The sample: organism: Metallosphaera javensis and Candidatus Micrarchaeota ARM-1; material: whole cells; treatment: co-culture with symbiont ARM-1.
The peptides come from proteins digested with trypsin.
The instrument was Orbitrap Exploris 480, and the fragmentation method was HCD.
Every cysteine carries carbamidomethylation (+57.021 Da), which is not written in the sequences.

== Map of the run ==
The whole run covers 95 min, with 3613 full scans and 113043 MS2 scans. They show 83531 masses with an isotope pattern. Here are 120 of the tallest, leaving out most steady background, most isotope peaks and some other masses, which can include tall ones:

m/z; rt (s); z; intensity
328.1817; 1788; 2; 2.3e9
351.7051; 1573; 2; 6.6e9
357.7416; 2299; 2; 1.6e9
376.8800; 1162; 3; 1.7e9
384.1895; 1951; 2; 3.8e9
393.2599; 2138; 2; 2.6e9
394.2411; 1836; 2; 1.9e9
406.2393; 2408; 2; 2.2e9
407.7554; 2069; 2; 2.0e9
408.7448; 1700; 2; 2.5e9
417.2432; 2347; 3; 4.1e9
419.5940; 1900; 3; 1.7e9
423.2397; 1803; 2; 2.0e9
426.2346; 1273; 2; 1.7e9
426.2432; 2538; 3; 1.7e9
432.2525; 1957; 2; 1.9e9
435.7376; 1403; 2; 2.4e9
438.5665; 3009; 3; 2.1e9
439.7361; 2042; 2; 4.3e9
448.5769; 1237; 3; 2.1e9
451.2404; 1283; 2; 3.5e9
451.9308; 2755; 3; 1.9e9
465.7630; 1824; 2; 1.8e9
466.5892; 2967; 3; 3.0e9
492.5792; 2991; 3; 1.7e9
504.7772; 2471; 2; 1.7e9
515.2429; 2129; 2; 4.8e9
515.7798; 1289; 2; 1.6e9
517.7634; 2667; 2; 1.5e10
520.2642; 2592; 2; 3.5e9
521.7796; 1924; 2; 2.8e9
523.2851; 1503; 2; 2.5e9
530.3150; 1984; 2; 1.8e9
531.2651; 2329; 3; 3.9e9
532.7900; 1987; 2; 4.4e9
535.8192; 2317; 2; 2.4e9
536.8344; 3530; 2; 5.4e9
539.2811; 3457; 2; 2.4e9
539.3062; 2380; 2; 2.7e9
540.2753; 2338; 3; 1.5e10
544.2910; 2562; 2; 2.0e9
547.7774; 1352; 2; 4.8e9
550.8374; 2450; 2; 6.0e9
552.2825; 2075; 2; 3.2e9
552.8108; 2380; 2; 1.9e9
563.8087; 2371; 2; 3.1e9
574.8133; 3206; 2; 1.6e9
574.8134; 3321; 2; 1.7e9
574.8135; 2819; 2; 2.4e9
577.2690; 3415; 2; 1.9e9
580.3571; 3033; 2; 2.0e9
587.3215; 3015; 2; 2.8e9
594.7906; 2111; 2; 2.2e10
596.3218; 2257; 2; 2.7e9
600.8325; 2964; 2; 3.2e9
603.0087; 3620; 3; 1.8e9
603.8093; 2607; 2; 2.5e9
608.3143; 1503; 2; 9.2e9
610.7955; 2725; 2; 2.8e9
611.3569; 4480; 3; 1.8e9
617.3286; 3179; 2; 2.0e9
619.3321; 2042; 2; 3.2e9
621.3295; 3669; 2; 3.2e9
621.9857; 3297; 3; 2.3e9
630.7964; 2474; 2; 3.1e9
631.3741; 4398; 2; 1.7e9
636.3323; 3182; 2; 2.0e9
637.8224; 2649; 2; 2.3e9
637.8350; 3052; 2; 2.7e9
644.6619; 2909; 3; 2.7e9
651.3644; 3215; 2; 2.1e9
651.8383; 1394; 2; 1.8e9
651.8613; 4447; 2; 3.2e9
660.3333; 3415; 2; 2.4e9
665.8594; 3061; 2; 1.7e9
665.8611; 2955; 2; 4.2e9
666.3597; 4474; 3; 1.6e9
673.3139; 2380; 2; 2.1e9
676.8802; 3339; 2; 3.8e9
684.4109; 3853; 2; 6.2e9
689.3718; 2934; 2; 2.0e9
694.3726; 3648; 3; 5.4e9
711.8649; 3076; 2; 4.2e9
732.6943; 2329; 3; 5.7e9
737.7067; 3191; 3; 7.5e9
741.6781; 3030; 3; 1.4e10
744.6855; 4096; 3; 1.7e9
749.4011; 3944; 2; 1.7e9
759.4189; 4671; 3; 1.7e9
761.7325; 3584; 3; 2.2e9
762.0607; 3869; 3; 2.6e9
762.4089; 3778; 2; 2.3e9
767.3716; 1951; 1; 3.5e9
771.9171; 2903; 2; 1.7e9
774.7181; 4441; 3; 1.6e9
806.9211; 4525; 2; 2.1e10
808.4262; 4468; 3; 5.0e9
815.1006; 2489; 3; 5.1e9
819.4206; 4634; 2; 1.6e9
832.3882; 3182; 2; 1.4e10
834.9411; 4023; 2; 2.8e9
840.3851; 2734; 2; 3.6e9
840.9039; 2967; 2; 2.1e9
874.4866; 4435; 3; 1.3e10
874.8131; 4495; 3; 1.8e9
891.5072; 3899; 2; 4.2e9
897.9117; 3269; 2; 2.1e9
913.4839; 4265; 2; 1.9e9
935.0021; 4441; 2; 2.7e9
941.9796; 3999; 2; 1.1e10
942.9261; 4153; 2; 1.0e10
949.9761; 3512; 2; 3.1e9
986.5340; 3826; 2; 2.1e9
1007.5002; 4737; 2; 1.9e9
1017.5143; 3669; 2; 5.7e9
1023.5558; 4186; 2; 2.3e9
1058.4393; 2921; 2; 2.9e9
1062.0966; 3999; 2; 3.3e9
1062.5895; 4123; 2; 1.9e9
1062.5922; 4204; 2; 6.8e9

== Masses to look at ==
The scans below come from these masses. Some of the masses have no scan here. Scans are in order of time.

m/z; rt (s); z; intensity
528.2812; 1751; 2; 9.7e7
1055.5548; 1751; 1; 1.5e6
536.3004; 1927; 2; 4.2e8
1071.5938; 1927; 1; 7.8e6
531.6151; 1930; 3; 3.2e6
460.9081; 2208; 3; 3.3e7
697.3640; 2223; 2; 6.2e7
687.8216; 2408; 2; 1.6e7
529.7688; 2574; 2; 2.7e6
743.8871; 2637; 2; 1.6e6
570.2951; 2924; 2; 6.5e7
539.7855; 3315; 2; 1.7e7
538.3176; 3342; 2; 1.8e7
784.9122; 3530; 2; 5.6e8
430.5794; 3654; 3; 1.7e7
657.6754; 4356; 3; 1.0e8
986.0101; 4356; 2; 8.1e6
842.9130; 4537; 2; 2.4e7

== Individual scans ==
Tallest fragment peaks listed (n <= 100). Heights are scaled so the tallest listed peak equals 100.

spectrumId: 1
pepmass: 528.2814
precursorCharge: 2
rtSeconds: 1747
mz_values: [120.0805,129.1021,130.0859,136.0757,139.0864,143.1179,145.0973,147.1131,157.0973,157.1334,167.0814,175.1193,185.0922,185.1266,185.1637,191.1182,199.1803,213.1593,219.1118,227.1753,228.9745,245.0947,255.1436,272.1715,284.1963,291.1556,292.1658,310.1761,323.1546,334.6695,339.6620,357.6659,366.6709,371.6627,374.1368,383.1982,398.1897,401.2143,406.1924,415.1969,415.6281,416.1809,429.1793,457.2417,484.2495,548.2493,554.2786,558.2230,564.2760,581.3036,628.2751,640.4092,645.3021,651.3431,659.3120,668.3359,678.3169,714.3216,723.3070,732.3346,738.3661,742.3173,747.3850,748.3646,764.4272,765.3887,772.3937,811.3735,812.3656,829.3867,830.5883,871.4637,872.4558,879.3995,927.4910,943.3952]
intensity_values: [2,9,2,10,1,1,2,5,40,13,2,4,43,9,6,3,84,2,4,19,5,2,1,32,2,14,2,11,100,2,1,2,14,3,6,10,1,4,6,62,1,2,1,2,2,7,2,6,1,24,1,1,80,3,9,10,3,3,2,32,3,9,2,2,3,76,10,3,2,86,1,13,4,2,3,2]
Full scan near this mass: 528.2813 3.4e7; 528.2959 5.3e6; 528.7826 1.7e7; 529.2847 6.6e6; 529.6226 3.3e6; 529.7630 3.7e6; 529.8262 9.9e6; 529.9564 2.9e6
Ions assigned:
mz,ion
175.1193,y1 +R
272.1715,y2 +P
401.2143,y3 +E
548.2493,y4 +M(ox)
645.3021,y5 +P
323.1546,y5²⁺
732.3346,y6 +S
366.6709,y6²⁺
829.3867,y7 +P
415.1969,y7²⁺
227.1753,b2 +LI
255.1436,y2-NH3
484.2495,y4-CH4SO
581.3036,y5-CH4SO
628.2751,y5-NH3
291.1556,y5-CH4SO²⁺
668.3359,y6-CH4SO
714.3216,y6-H2O
334.6695,y6-CH4SO²⁺
357.6659,y6-H2O²⁺
765.3887,y7-CH4SO
811.3735,y7-H2O
812.3656,y7-NH3
383.1982,y7-CH4SO²⁺
406.1924,y7-H2O²⁺
199.1803,a2
157.0973,internal-PS-CO
167.0814,internal-PS-H2O
185.0922,internal-PS
245.0947,internal-PM(ox)
374.1368,internal-PM(ox)E
429.1793,internal-PSPM(ox)
558.2230,internal-PSPM(ox)E
Possible peptides: {"LIPSPM(ox)EPR": 0.99}

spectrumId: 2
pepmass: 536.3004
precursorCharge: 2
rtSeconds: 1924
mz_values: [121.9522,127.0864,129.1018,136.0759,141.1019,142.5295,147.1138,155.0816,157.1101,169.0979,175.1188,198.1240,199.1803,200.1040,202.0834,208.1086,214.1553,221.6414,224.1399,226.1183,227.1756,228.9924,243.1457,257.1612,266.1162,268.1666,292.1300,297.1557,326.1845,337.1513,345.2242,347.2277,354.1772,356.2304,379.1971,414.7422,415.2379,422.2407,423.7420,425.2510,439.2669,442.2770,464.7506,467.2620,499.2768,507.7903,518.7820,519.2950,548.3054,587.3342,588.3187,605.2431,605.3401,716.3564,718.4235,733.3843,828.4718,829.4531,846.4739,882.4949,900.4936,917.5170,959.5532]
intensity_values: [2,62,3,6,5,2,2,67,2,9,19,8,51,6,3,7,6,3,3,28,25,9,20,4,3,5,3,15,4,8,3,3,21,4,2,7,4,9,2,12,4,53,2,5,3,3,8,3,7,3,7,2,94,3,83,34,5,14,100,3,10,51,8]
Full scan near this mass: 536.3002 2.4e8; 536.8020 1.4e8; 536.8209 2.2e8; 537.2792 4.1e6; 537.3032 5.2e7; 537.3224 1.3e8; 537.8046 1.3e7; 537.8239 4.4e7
Ions assigned:
mz,ion
175.1188,y1 +R
345.2242,y3 +AV
442.2770,y4 +P
605.3401,y5 +Y
718.4235,y6 +I
423.7420,y7²⁺ +Q
917.5170,y8 +A
507.7903,y9²⁺ +P
155.0816,b2 +GP
226.1183,b3 +A
354.1772,b4 +Q
467.2620,b5 +I
157.1101,y1-H2O
257.1612,y2-NH3
425.2510,y4-NH3
588.3187,y5-NH3
829.4531,y7-NH3
900.4936,y8-NH3
499.2768,y9-NH3²⁺
208.1086,b3-H2O
337.1513,b4-NH3
127.0864,a2
198.1240,a3
326.1845,a4
439.2669,a5
141.1019,internal-PA-CO
169.0979,internal-PA
200.1040,internal-AQ
268.1666,internal-PAV
297.1557,internal-PAQ
136.0759,imm. Y
Possible peptides: {"GPAQIYPAVR": 0.99}

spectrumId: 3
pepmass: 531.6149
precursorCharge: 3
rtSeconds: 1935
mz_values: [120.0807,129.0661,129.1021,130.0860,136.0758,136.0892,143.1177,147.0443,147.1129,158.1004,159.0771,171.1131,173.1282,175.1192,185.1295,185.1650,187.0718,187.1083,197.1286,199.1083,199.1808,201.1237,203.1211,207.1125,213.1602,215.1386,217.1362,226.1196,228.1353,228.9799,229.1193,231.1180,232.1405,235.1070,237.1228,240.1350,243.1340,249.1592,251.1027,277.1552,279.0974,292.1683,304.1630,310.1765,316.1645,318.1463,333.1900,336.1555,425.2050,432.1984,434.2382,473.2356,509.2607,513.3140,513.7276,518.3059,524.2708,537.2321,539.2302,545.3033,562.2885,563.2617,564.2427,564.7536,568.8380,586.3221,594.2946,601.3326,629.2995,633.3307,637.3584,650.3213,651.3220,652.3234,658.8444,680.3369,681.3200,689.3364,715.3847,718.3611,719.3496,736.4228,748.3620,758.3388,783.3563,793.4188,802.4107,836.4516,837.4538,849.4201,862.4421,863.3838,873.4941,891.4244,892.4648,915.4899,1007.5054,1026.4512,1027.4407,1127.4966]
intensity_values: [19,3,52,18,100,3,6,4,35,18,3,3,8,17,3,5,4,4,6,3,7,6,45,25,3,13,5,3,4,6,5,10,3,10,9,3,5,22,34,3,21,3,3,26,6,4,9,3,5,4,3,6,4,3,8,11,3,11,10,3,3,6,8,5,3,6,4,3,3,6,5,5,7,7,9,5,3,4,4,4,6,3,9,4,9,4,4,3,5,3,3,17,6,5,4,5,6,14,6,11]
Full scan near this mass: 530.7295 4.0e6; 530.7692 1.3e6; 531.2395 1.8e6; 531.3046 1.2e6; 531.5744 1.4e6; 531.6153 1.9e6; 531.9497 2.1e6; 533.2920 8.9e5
Ions assigned:
mz,ion
147.1129,y1 +K
310.1765,y2 +Y
425.2050,y3 +D
524.2708,y4 +V
637.3584,y5 +I
736.4228,y6 +V
873.4941,y7 +H
601.3326,y10²⁺ +AEK
658.8444,y11²⁺ +D
715.3847,y12²⁺ +L
277.1552,b2 +YL
129.1021,y1-H2O
130.0860,y1-NH3
292.1683,y2-H2O
633.3307,b11-H2O²⁺
249.1592,a2
136.0758,imm. Y
Possible peptides: {"YLDAEKHVIVDYK": 0.99}

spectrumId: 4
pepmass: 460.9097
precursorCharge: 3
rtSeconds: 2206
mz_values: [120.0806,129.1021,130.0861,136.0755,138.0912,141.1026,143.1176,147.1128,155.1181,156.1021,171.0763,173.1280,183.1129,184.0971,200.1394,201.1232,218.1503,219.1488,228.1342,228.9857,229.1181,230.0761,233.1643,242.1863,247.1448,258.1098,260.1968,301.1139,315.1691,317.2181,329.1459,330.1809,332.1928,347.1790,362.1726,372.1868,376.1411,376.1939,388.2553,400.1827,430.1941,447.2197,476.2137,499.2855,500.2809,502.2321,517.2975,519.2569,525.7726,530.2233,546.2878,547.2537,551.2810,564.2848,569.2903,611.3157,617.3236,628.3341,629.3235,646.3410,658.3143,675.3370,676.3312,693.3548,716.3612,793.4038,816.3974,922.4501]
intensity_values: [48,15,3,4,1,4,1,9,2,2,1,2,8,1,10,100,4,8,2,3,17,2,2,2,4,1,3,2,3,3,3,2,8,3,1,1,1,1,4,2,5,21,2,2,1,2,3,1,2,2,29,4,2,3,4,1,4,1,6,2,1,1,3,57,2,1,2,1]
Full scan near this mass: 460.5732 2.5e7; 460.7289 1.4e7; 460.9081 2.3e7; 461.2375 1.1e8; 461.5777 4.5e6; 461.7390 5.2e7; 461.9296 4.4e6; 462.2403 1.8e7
Ions assigned:
mz,ion
147.1128,y1 +K
260.1968,y2 +I
317.2181,y3 +G
388.2553,y4 +A
517.2975,y5 +E
646.3410,y6 +E
793.4038,y7 +F
922.4501,y8 +E
525.7726,y9²⁺ +K
129.1021,y1-H2O
130.0861,y1-NH3
242.1863,y2-H2O
499.2855,y5-H2O
628.3341,y6-H2O
617.3236,y11-NH3²⁺
569.2903,b5-H2O
716.3612,b6-H2O
258.1098,internal-EAG
120.0806,imm. F
Possible peptides: {"ESLKEFEEAGIK picked at isotope +1": 0.99}

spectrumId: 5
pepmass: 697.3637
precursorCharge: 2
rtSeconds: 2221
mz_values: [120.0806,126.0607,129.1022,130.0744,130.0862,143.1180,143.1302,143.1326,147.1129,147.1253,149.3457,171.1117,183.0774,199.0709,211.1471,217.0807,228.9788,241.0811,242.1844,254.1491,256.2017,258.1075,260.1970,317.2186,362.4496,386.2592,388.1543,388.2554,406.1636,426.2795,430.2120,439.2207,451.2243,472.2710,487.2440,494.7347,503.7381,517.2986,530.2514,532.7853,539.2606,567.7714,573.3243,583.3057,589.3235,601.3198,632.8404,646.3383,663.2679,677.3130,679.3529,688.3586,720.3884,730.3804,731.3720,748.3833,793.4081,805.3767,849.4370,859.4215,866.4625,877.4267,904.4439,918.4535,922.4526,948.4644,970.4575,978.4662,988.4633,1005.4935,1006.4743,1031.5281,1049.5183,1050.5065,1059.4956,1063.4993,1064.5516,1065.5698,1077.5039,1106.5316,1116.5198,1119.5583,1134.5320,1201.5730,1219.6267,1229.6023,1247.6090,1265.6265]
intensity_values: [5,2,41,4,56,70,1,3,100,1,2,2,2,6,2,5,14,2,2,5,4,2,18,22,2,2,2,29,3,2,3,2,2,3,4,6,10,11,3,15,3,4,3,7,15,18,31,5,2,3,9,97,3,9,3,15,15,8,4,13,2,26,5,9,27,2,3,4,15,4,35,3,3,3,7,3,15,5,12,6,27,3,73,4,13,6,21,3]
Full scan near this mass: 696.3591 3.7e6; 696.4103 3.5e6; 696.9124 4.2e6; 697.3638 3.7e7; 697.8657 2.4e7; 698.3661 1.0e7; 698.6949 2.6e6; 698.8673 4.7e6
Ions assigned:
mz,ion
147.1129,y1 +K
260.1970,y2 +I
317.2186,y3 +G
388.2554,y4 +A
517.2986,y5 +E
646.3383,y6 +E
793.4081,y7 +F
922.4526,y8 +E
1064.5516,y9 +K(me)
532.7853,y9²⁺
589.3235,y10²⁺ +L
632.8404,y11²⁺ +S
217.0807,b2 +ES
472.2710,b4 +LK(me)
601.3198,b5 +E
748.3833,b6 +F
877.4267,b7 +E
439.2207,b7²⁺
1006.4743,b8 +E
503.7381,b8²⁺
1077.5039,b9 +A
539.2606,b9²⁺
1134.5320,b10 +G
567.7714,b10²⁺
1247.6090,b11 +I
129.1022,y1-H2O
130.0862,y1-NH3
242.1844,y2-H2O
904.4439,y8-H2O
199.0709,b2-H2O
583.3057,b5-H2O
730.3804,b6-H2O
731.3720,b6-NH3
859.4215,b7-H2O
430.2120,b7-H2O²⁺
988.4633,b8-H2O
494.7347,b8-H2O²⁺
1059.4956,b9-H2O
530.2514,b9-H2O²⁺
1116.5198,b10-H2O
1229.6023,b11-H2O
573.3243,a5
720.3884,a6
849.4370,a7
1049.5183,a9
1106.5316,a10
1219.6267,a11
688.3586,precursor-H2O²⁺
143.1180,internal-GI-CO
171.1117,internal-GI
256.2017,internal-LK(me)
258.1075,internal-EAG
406.1636,internal-EFE
120.0806,imm. F
Possible peptides: {"ESLK(me)EFEEAGIK": 0.90}

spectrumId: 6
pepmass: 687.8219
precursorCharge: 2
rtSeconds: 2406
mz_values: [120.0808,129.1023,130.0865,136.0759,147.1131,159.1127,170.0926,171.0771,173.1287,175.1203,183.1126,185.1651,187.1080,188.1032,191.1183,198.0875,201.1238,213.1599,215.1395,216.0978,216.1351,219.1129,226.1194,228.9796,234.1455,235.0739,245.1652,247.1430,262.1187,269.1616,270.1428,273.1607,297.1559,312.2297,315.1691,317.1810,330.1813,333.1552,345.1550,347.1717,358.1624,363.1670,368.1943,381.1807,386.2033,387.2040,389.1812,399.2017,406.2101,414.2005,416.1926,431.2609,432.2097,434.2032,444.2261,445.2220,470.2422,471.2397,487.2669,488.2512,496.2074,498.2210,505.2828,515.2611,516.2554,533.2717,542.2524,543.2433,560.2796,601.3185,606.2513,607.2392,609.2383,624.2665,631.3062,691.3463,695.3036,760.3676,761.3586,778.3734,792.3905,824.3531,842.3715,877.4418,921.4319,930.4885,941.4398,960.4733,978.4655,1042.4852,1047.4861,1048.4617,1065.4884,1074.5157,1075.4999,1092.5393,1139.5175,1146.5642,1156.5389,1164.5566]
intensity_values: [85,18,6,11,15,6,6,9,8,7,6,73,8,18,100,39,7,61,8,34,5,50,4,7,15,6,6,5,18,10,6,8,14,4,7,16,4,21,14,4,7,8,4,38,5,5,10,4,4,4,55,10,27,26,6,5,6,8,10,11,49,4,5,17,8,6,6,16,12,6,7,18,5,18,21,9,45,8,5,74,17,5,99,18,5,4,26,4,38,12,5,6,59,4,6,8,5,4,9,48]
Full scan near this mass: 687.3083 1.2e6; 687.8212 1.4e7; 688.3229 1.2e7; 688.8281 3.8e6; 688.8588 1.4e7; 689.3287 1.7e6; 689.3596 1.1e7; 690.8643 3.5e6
Ions assigned: no assignments
Possible peptides: unassigned

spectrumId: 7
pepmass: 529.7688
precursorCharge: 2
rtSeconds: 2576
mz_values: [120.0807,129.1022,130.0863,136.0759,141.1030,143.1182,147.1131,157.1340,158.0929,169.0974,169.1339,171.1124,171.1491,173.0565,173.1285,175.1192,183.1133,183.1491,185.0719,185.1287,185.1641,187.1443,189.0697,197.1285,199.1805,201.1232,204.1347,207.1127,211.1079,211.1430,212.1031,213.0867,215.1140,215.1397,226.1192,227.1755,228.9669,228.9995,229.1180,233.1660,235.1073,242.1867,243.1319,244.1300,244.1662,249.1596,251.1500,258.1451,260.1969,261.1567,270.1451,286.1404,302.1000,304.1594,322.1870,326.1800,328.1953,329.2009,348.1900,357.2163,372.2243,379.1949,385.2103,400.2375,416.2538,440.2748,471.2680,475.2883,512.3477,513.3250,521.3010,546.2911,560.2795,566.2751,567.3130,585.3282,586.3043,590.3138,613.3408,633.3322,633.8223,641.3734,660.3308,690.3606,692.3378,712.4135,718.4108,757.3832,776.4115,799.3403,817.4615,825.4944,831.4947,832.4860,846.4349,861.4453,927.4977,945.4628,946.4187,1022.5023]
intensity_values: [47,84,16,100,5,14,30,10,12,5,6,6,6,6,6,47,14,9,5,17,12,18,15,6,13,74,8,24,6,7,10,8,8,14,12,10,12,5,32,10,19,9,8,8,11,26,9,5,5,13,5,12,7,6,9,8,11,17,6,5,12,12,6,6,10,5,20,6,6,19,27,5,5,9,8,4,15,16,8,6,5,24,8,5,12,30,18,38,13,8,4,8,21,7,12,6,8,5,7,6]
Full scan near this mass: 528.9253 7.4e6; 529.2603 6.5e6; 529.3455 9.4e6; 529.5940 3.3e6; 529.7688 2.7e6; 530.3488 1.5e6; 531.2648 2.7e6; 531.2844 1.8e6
Ions assigned:
mz,ion
175.1192,y1 +R
304.1594,y2 +E
546.2911,y4 +LE
660.3308,y5 +N
757.3832,y6 +P
379.1949,y6²⁺
927.4977,y8 +GL
189.0697,b2 +MG
158.0929,y1-NH3
Possible peptides: {"MGLPNLEER": 0.90}

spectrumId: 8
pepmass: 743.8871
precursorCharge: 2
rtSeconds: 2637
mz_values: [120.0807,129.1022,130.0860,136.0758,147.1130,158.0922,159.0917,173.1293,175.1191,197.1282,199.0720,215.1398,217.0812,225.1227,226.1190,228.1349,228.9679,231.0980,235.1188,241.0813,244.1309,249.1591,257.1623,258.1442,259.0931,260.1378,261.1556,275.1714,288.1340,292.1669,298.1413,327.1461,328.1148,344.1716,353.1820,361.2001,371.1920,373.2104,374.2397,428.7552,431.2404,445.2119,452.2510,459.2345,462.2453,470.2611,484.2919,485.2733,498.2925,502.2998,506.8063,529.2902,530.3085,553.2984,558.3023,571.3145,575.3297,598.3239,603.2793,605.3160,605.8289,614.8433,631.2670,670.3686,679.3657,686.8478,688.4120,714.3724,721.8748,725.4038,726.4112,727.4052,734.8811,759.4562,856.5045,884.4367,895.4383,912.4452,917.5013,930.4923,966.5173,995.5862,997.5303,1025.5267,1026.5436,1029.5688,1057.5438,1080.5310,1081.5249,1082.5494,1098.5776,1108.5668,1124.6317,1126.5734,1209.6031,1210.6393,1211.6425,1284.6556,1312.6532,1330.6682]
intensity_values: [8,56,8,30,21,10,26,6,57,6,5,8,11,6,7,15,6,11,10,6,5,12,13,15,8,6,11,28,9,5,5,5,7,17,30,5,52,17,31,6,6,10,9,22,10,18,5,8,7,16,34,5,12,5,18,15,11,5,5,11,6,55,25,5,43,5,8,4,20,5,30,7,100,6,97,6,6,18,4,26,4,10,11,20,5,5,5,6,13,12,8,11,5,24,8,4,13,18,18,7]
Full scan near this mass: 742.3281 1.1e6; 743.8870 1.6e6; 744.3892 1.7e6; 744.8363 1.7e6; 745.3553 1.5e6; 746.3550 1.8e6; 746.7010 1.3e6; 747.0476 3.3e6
Ions assigned:
mz,ion
175.1191,y1 +R
361.2001,y2 +W
462.2453,y3 +T
575.3297,y4 +I
688.4120,y5 +I
759.4562,y6 +A
856.5045,y7 +P
428.7552,y7²⁺
506.8063,y8²⁺ +R
614.8433,y10²⁺ +SE
679.3657,y11²⁺ +E
259.0931,b2 +EE
631.2670,b5 +SER
912.4452,b8 +PAI
1025.5267,b9 +I
1126.5734,b10 +T
1312.6532,b11 +W
158.0922,y1-NH3
344.1716,y2-NH3
558.3023,y4-NH3
995.5862,y8-NH3
498.2925,y8-NH3²⁺
1124.6317,y9-NH3
1211.6425,y10-NH3
241.0813,b2-H2O
328.1148,b3-H2O
1108.5668,b10-H2O
231.0980,a2
997.5303,a9
1098.5776,a10
1284.6556,a11
734.8811,precursor-H2O²⁺
197.1282,internal-IT-H2O
199.0720,internal-ES-H2O
215.1398,internal-IT
217.0812,internal-ES
260.1378,internal-TW-CO
288.1340,internal-TW
159.0917,imm. W
Possible peptides: {"EESERPAIITWR": 0.99}

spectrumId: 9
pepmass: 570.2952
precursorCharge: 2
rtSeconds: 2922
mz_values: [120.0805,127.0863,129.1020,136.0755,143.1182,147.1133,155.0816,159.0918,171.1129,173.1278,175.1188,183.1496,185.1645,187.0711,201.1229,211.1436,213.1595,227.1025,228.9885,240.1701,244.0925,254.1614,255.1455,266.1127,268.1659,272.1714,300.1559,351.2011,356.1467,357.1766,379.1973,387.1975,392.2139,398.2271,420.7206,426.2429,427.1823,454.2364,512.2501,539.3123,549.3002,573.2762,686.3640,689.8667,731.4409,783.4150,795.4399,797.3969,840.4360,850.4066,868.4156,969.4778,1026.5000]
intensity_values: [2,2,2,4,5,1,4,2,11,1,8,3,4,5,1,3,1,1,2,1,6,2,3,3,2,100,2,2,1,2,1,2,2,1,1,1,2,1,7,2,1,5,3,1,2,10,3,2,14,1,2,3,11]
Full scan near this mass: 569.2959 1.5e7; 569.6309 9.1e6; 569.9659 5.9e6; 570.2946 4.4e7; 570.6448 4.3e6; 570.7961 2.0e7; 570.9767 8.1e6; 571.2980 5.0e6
Ions assigned:
mz,ion
175.1188,y1 +R
272.1714,y2 +P
387.1975,y3 +D
573.2762,y4 +W
686.3640,y5 +L
783.4150,y6 +P
392.2139,y6²⁺
840.4360,y7 +G
420.7206,y7²⁺
969.4778,y8 +E
1026.5000,y9 +G
171.1129,b2 +LG
300.1559,b3 +E
357.1766,b4 +G
868.4156,b8
254.1614,y2-H2O
255.1455,y2-NH3
549.3002,b6-H2O
850.4066,b8-H2O
143.1182,a2
127.0863,internal-GP-CO
155.0816,internal-GP
183.1496,internal-PL-CO
187.0711,internal-GE
211.1436,internal-PL
244.0925,internal-GEG
268.1659,internal-GPL
512.2501,internal-PLWD
159.0918,imm. W
Possible peptides: {"LGEGPLWDPR": 0.99}

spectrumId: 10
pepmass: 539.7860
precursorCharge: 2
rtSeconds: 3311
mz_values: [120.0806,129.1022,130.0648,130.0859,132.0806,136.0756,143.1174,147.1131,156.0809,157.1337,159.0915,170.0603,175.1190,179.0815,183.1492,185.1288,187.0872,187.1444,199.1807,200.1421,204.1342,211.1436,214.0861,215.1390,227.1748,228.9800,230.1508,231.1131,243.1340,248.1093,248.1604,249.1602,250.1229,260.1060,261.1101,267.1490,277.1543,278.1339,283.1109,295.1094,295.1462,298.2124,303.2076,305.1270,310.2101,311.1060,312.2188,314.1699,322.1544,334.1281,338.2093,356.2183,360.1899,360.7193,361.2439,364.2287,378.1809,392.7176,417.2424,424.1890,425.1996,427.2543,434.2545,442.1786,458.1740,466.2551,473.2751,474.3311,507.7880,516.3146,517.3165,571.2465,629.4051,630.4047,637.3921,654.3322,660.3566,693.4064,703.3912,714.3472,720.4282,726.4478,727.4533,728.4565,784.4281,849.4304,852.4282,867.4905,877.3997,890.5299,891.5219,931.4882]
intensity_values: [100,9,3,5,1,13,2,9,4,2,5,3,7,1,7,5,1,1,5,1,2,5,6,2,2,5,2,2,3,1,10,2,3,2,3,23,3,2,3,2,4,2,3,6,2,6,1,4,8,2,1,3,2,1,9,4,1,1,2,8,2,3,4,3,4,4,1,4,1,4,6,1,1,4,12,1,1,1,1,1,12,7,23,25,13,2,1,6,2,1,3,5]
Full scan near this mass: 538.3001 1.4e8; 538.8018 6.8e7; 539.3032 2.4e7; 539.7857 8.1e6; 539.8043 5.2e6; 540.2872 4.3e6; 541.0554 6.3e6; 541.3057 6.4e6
Ions assigned:
mz,ion
147.1131,y1 +K
248.1604,y2 +T
361.2439,y3 +L
474.3311,y4 +L
637.3921,y5 +Y
784.4281,y6 +M(ox)
392.7176,y6²⁺
931.4882,y7 +F
466.2551,y7²⁺
295.1462,b2 +FF
442.1786,b3 +M(ox)
129.1022,y1-H2O
130.0859,y1-NH3
230.1508,y2-H2O
720.4282,y6-CH4SO
360.7193,y6-CH4SO²⁺
434.2545,y7-CH4SO²⁺
378.1809,b3-CH4SO
654.3322,b5-CH4SO
267.1490,a2
507.7880,precursor-CH4SO²⁺
187.1444,internal-LT-CO
199.1807,internal-LL-CO
215.1390,internal-LT
227.1748,internal-LL
249.1602,internal-YL-CO
277.1543,internal-YL
283.1109,internal-M(ox)Y-CO
295.1094,internal-FM(ox)
311.1060,internal-M(ox)Y
424.1890,internal-M(ox)YL
458.1740,internal-FM(ox)Y
120.0806,imm. F
136.0756,imm. Y
Possible peptides: {"FFM(ox)YLLTK": 0.99}

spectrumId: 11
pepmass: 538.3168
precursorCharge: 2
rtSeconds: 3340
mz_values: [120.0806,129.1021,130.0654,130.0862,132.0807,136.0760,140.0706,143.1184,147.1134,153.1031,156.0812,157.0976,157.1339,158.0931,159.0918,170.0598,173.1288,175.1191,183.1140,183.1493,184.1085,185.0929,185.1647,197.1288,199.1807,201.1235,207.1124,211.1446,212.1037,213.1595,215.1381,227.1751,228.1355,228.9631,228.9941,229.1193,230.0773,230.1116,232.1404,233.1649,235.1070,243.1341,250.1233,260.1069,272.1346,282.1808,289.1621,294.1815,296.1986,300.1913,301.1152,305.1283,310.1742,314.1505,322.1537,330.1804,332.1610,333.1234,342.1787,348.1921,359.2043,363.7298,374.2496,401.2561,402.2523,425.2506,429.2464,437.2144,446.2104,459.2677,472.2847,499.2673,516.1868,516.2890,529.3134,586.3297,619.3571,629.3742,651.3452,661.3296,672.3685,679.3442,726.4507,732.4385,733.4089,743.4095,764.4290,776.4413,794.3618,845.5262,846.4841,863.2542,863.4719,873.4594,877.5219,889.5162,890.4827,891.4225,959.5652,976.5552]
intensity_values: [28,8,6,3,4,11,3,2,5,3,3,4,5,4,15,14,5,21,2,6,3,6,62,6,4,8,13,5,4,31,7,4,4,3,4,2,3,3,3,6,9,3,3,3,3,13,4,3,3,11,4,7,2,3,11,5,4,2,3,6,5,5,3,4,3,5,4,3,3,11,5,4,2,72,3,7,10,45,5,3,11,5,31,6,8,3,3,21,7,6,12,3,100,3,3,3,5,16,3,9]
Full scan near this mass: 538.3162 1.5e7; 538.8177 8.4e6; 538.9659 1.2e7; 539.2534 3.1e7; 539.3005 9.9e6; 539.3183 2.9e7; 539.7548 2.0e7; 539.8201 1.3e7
Ions assigned:
mz,ion
175.1191,y1 +R
232.1404,y2 +G
289.1621,y3 +G
459.2677,y5 +GL
516.2890,y6 +G
629.3742,y7 +I
776.4413,y8 +F
863.4719,y9 +S
976.5552,y10 +L
213.1595,b2 +VL
300.1913,b3 +S
158.0931,y1-NH3
272.1346,y3-NH3
499.2673,y6-NH3
282.1808,b3-H2O
429.2464,b4-H2O
185.1647,a2
529.3134,precursor-H2O²⁺
173.1288,internal-LS-CO
183.1140,internal-LS-H2O
201.1235,internal-LS
207.1124,internal-SF-CO
228.1355,internal-IGG
235.1070,internal-SF
330.1804,internal-LSF-H2O
348.1921,internal-LSF
120.0806,imm. F
Possible peptides: {"VLSFIGGLGGR": 0.99}

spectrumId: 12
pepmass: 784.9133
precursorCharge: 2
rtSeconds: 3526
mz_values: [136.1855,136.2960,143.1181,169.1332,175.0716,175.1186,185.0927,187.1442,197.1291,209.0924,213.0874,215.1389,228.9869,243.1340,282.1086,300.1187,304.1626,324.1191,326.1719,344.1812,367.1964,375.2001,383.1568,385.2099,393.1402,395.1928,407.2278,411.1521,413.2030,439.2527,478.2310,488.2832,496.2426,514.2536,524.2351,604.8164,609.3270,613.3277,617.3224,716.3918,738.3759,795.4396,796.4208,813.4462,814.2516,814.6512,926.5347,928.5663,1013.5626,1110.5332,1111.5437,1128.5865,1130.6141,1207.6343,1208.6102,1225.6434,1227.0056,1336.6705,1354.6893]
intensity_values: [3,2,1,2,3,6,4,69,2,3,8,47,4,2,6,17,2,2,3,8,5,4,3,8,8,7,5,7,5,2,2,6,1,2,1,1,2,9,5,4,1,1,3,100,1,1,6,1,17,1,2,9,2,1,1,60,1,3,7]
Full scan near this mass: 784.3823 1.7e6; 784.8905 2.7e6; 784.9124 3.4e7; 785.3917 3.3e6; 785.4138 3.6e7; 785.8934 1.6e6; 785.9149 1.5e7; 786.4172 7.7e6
Ions assigned:
mz,ion
175.1186,y1 +R
304.1626,y2 +E
375.2001,y3 +A
488.2832,y4 +L
617.3224,y5 +E
716.3918,y6 +V
813.4462,y7 +P
407.2278,y7²⁺
926.5347,y8 +L
1013.5626,y9 +S
1128.5865,y10 +D
1225.6434,y11 +P
613.3277,y11²⁺
1354.6893,y12 +E
215.1389,b2 +TL
344.1812,b3 +E
795.4396,y7-H2O
796.4208,y7-NH3
1207.6343,y11-H2O
1208.6102,y11-NH3
604.8164,y11-NH3²⁺
1336.6705,y12-H2O
197.1291,b2-H2O
326.1719,b3-H2O
738.3759,b7-H2O
187.1442,a2
185.0927,internal-PD-CO
213.0874,internal-PD
243.1340,internal-LE
282.1086,internal-PDS-H2O
300.1187,internal-PDS
413.2030,internal-PDSL
439.2527,internal-LPVE
609.3270,internal-PDSLPV
Possible peptides: {"TLEPDSLPVELAER": 0.99}

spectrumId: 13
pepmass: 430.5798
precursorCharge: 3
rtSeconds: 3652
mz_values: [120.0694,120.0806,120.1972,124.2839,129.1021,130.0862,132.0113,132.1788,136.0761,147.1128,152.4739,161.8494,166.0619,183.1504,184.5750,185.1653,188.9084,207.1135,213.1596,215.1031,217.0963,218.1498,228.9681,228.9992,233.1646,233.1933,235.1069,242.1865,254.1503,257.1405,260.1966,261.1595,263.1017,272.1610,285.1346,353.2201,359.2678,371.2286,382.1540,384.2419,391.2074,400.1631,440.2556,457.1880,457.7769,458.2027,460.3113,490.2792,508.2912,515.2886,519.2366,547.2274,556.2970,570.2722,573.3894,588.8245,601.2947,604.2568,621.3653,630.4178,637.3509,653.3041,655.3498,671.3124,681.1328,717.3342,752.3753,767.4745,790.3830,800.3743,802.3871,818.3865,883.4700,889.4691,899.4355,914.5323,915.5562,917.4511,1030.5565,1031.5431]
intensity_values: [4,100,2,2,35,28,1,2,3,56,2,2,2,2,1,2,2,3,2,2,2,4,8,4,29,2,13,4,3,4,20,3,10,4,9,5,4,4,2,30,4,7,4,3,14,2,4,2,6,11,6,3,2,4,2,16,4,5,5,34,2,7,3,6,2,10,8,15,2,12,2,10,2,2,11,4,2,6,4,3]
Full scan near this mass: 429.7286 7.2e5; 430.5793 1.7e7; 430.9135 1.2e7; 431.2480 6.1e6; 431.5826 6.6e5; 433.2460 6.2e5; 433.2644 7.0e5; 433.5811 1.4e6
Ions assigned:
mz,ion
147.1128,y1 +K
260.1966,y2 +L
359.2678,y3 +V
460.3113,y4 +T
630.4178,y6 +GL
767.4745,y7 +H
384.2419,y7²⁺
457.7769,y8²⁺ +F
515.2886,y9²⁺ +D
588.8245,y10²⁺ +F
261.1595,b2 +LF
717.3342,b6
129.1021,y1-H2O
130.0862,y1-NH3
242.1865,y2-H2O
233.1646,a2
185.1653,internal-VL-CO
213.1596,internal-VL
235.1069,internal-FD-CO
254.1503,internal-GLT-H2O
257.1405,internal-FH-CO
263.1017,internal-FD
272.1610,internal-GLT
285.1346,internal-FH
371.2286,internal-GLTV
400.1631,internal-DFH
547.2274,internal-FDFH
120.0806,imm. F
Possible peptides: {"LFDFHGLTVLK": 0.99}

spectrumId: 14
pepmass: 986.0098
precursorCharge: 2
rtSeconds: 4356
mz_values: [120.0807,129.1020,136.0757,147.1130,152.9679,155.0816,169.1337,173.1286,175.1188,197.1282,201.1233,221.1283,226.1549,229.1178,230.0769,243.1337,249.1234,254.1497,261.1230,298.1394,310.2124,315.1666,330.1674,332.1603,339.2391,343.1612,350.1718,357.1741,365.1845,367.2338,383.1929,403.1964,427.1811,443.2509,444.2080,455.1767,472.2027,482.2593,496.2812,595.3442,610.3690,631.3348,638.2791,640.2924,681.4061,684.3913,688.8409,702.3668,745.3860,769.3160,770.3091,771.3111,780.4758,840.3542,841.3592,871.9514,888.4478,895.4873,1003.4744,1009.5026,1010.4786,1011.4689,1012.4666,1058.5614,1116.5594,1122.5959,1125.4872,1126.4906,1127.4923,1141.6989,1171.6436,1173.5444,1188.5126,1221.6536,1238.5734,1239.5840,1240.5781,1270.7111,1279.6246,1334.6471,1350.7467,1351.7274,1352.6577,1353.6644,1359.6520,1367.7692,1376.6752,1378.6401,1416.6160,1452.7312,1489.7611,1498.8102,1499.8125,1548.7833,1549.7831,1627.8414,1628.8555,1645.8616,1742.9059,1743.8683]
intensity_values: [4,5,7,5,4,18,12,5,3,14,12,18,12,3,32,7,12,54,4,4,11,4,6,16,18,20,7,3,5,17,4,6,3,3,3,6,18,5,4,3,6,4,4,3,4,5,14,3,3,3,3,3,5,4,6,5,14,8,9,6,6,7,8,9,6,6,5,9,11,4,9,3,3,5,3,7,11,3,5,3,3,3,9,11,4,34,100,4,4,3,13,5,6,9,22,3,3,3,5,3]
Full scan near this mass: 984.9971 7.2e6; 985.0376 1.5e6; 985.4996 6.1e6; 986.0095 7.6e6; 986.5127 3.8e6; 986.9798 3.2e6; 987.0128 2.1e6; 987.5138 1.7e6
Ions assigned:
mz,ion
175.1188,y1 +R
631.3348,y5
702.3668,y6 +A
888.4478,y7 +W
1003.4744,y8 +D
1116.5594,y9 +I
1279.6246,y10 +Y
1376.6752,y11 +P
688.8409,y11²⁺
1489.7611,y12 +I
745.3860,y12²⁺
1645.8616,y14 +GV
1742.9059,y15 +P
871.9514,y15²⁺
229.1178,b2 +EV
383.1929,b4 +PG
482.2593,b5 +V
595.3442,b6 +I
1359.6520,y11-NH3
1627.8414,y14-H2O
365.1845,b4-H2O
201.1233,a2
254.1497,internal-VPG
310.2124,internal-VIP
367.2338,internal-PGVI
120.0807,imm. F
136.0757,imm. Y
1628.8555,y14-H2O M+1
Possible peptides: {"EVPGVIPYIDWAHTFAR": 0.99}
Probably co-isolated: TFTAPVLIDGIAMGSESMK (2+), giving y1 147.1130, b2 249.1234, b3 350.1718, y6 638.2791, y8 840.3542, y11 1125.4872, y12 1238.5734

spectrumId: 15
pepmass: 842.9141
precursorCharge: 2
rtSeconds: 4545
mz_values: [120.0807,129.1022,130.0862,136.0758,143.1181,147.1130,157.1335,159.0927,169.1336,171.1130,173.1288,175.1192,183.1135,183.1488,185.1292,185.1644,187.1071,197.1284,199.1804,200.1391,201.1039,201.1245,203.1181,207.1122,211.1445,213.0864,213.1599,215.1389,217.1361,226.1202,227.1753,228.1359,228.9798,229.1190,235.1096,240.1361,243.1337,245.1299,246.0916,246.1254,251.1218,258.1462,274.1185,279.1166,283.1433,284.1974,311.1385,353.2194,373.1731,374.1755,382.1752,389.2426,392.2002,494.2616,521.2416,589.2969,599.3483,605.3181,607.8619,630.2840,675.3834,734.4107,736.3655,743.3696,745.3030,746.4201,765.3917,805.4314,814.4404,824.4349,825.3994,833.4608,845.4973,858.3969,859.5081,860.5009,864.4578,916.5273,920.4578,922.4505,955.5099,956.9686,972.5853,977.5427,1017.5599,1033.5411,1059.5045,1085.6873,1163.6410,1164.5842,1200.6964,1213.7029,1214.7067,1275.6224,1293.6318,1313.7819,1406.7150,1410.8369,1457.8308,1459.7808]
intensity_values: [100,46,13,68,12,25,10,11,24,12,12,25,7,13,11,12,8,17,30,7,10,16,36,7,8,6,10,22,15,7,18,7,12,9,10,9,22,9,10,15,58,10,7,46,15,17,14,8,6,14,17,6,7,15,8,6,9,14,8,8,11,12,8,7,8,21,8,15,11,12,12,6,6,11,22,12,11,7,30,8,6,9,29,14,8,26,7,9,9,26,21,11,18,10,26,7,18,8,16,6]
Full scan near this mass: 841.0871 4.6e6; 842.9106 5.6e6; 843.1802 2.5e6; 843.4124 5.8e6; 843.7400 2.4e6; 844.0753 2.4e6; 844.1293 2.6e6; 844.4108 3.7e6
Ions assigned:
mz,ion
147.1130,y1 +K
805.4314,y7
920.4578,y8 +D
1033.5411,y9 +I
1164.5842,y10 +M
1293.6318,y11 +E
1406.7150,y12 +I
279.1166,b2 +FM
392.2002,b3 +I
521.2416,b4 +E
129.1022,y1-H2O
130.0862,y1-NH3
258.1462,y2-H2O
1275.6224,y11-H2O
251.1218,a2
374.1755,internal-MIE
120.0807,imm. F
Possible peptides: {"FMIEMIDTLSEVEK": 0.99}

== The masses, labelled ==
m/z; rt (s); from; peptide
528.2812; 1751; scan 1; LIPSPM(ox)EPR
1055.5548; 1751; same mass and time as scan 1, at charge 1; LIPSPM(ox)EPR
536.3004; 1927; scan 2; GPAQIYPAVR
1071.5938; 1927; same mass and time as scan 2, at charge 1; GPAQIYPAVR
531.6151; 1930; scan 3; YLDAEKHVIVDYK
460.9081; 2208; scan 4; ESLKEFEEAGIK picked at isotope +1
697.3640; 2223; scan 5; ESLK(me)EFEEAGIK
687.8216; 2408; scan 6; unassigned
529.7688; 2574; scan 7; MGLPNLEER
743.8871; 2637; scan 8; EESERPAIITWR
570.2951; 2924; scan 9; LGEGPLWDPR
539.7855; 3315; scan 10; FFM(ox)YLLTK
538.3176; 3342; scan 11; VLSFIGGLGGR
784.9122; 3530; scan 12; TLEPDSLPVELAER
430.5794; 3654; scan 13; LFDFHGLTVLK
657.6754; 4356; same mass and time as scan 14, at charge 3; EVPGVIPYIDWAHTFAR
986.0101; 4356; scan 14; EVPGVIPYIDWAHTFAR
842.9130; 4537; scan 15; FMIEMIDTLSEVEK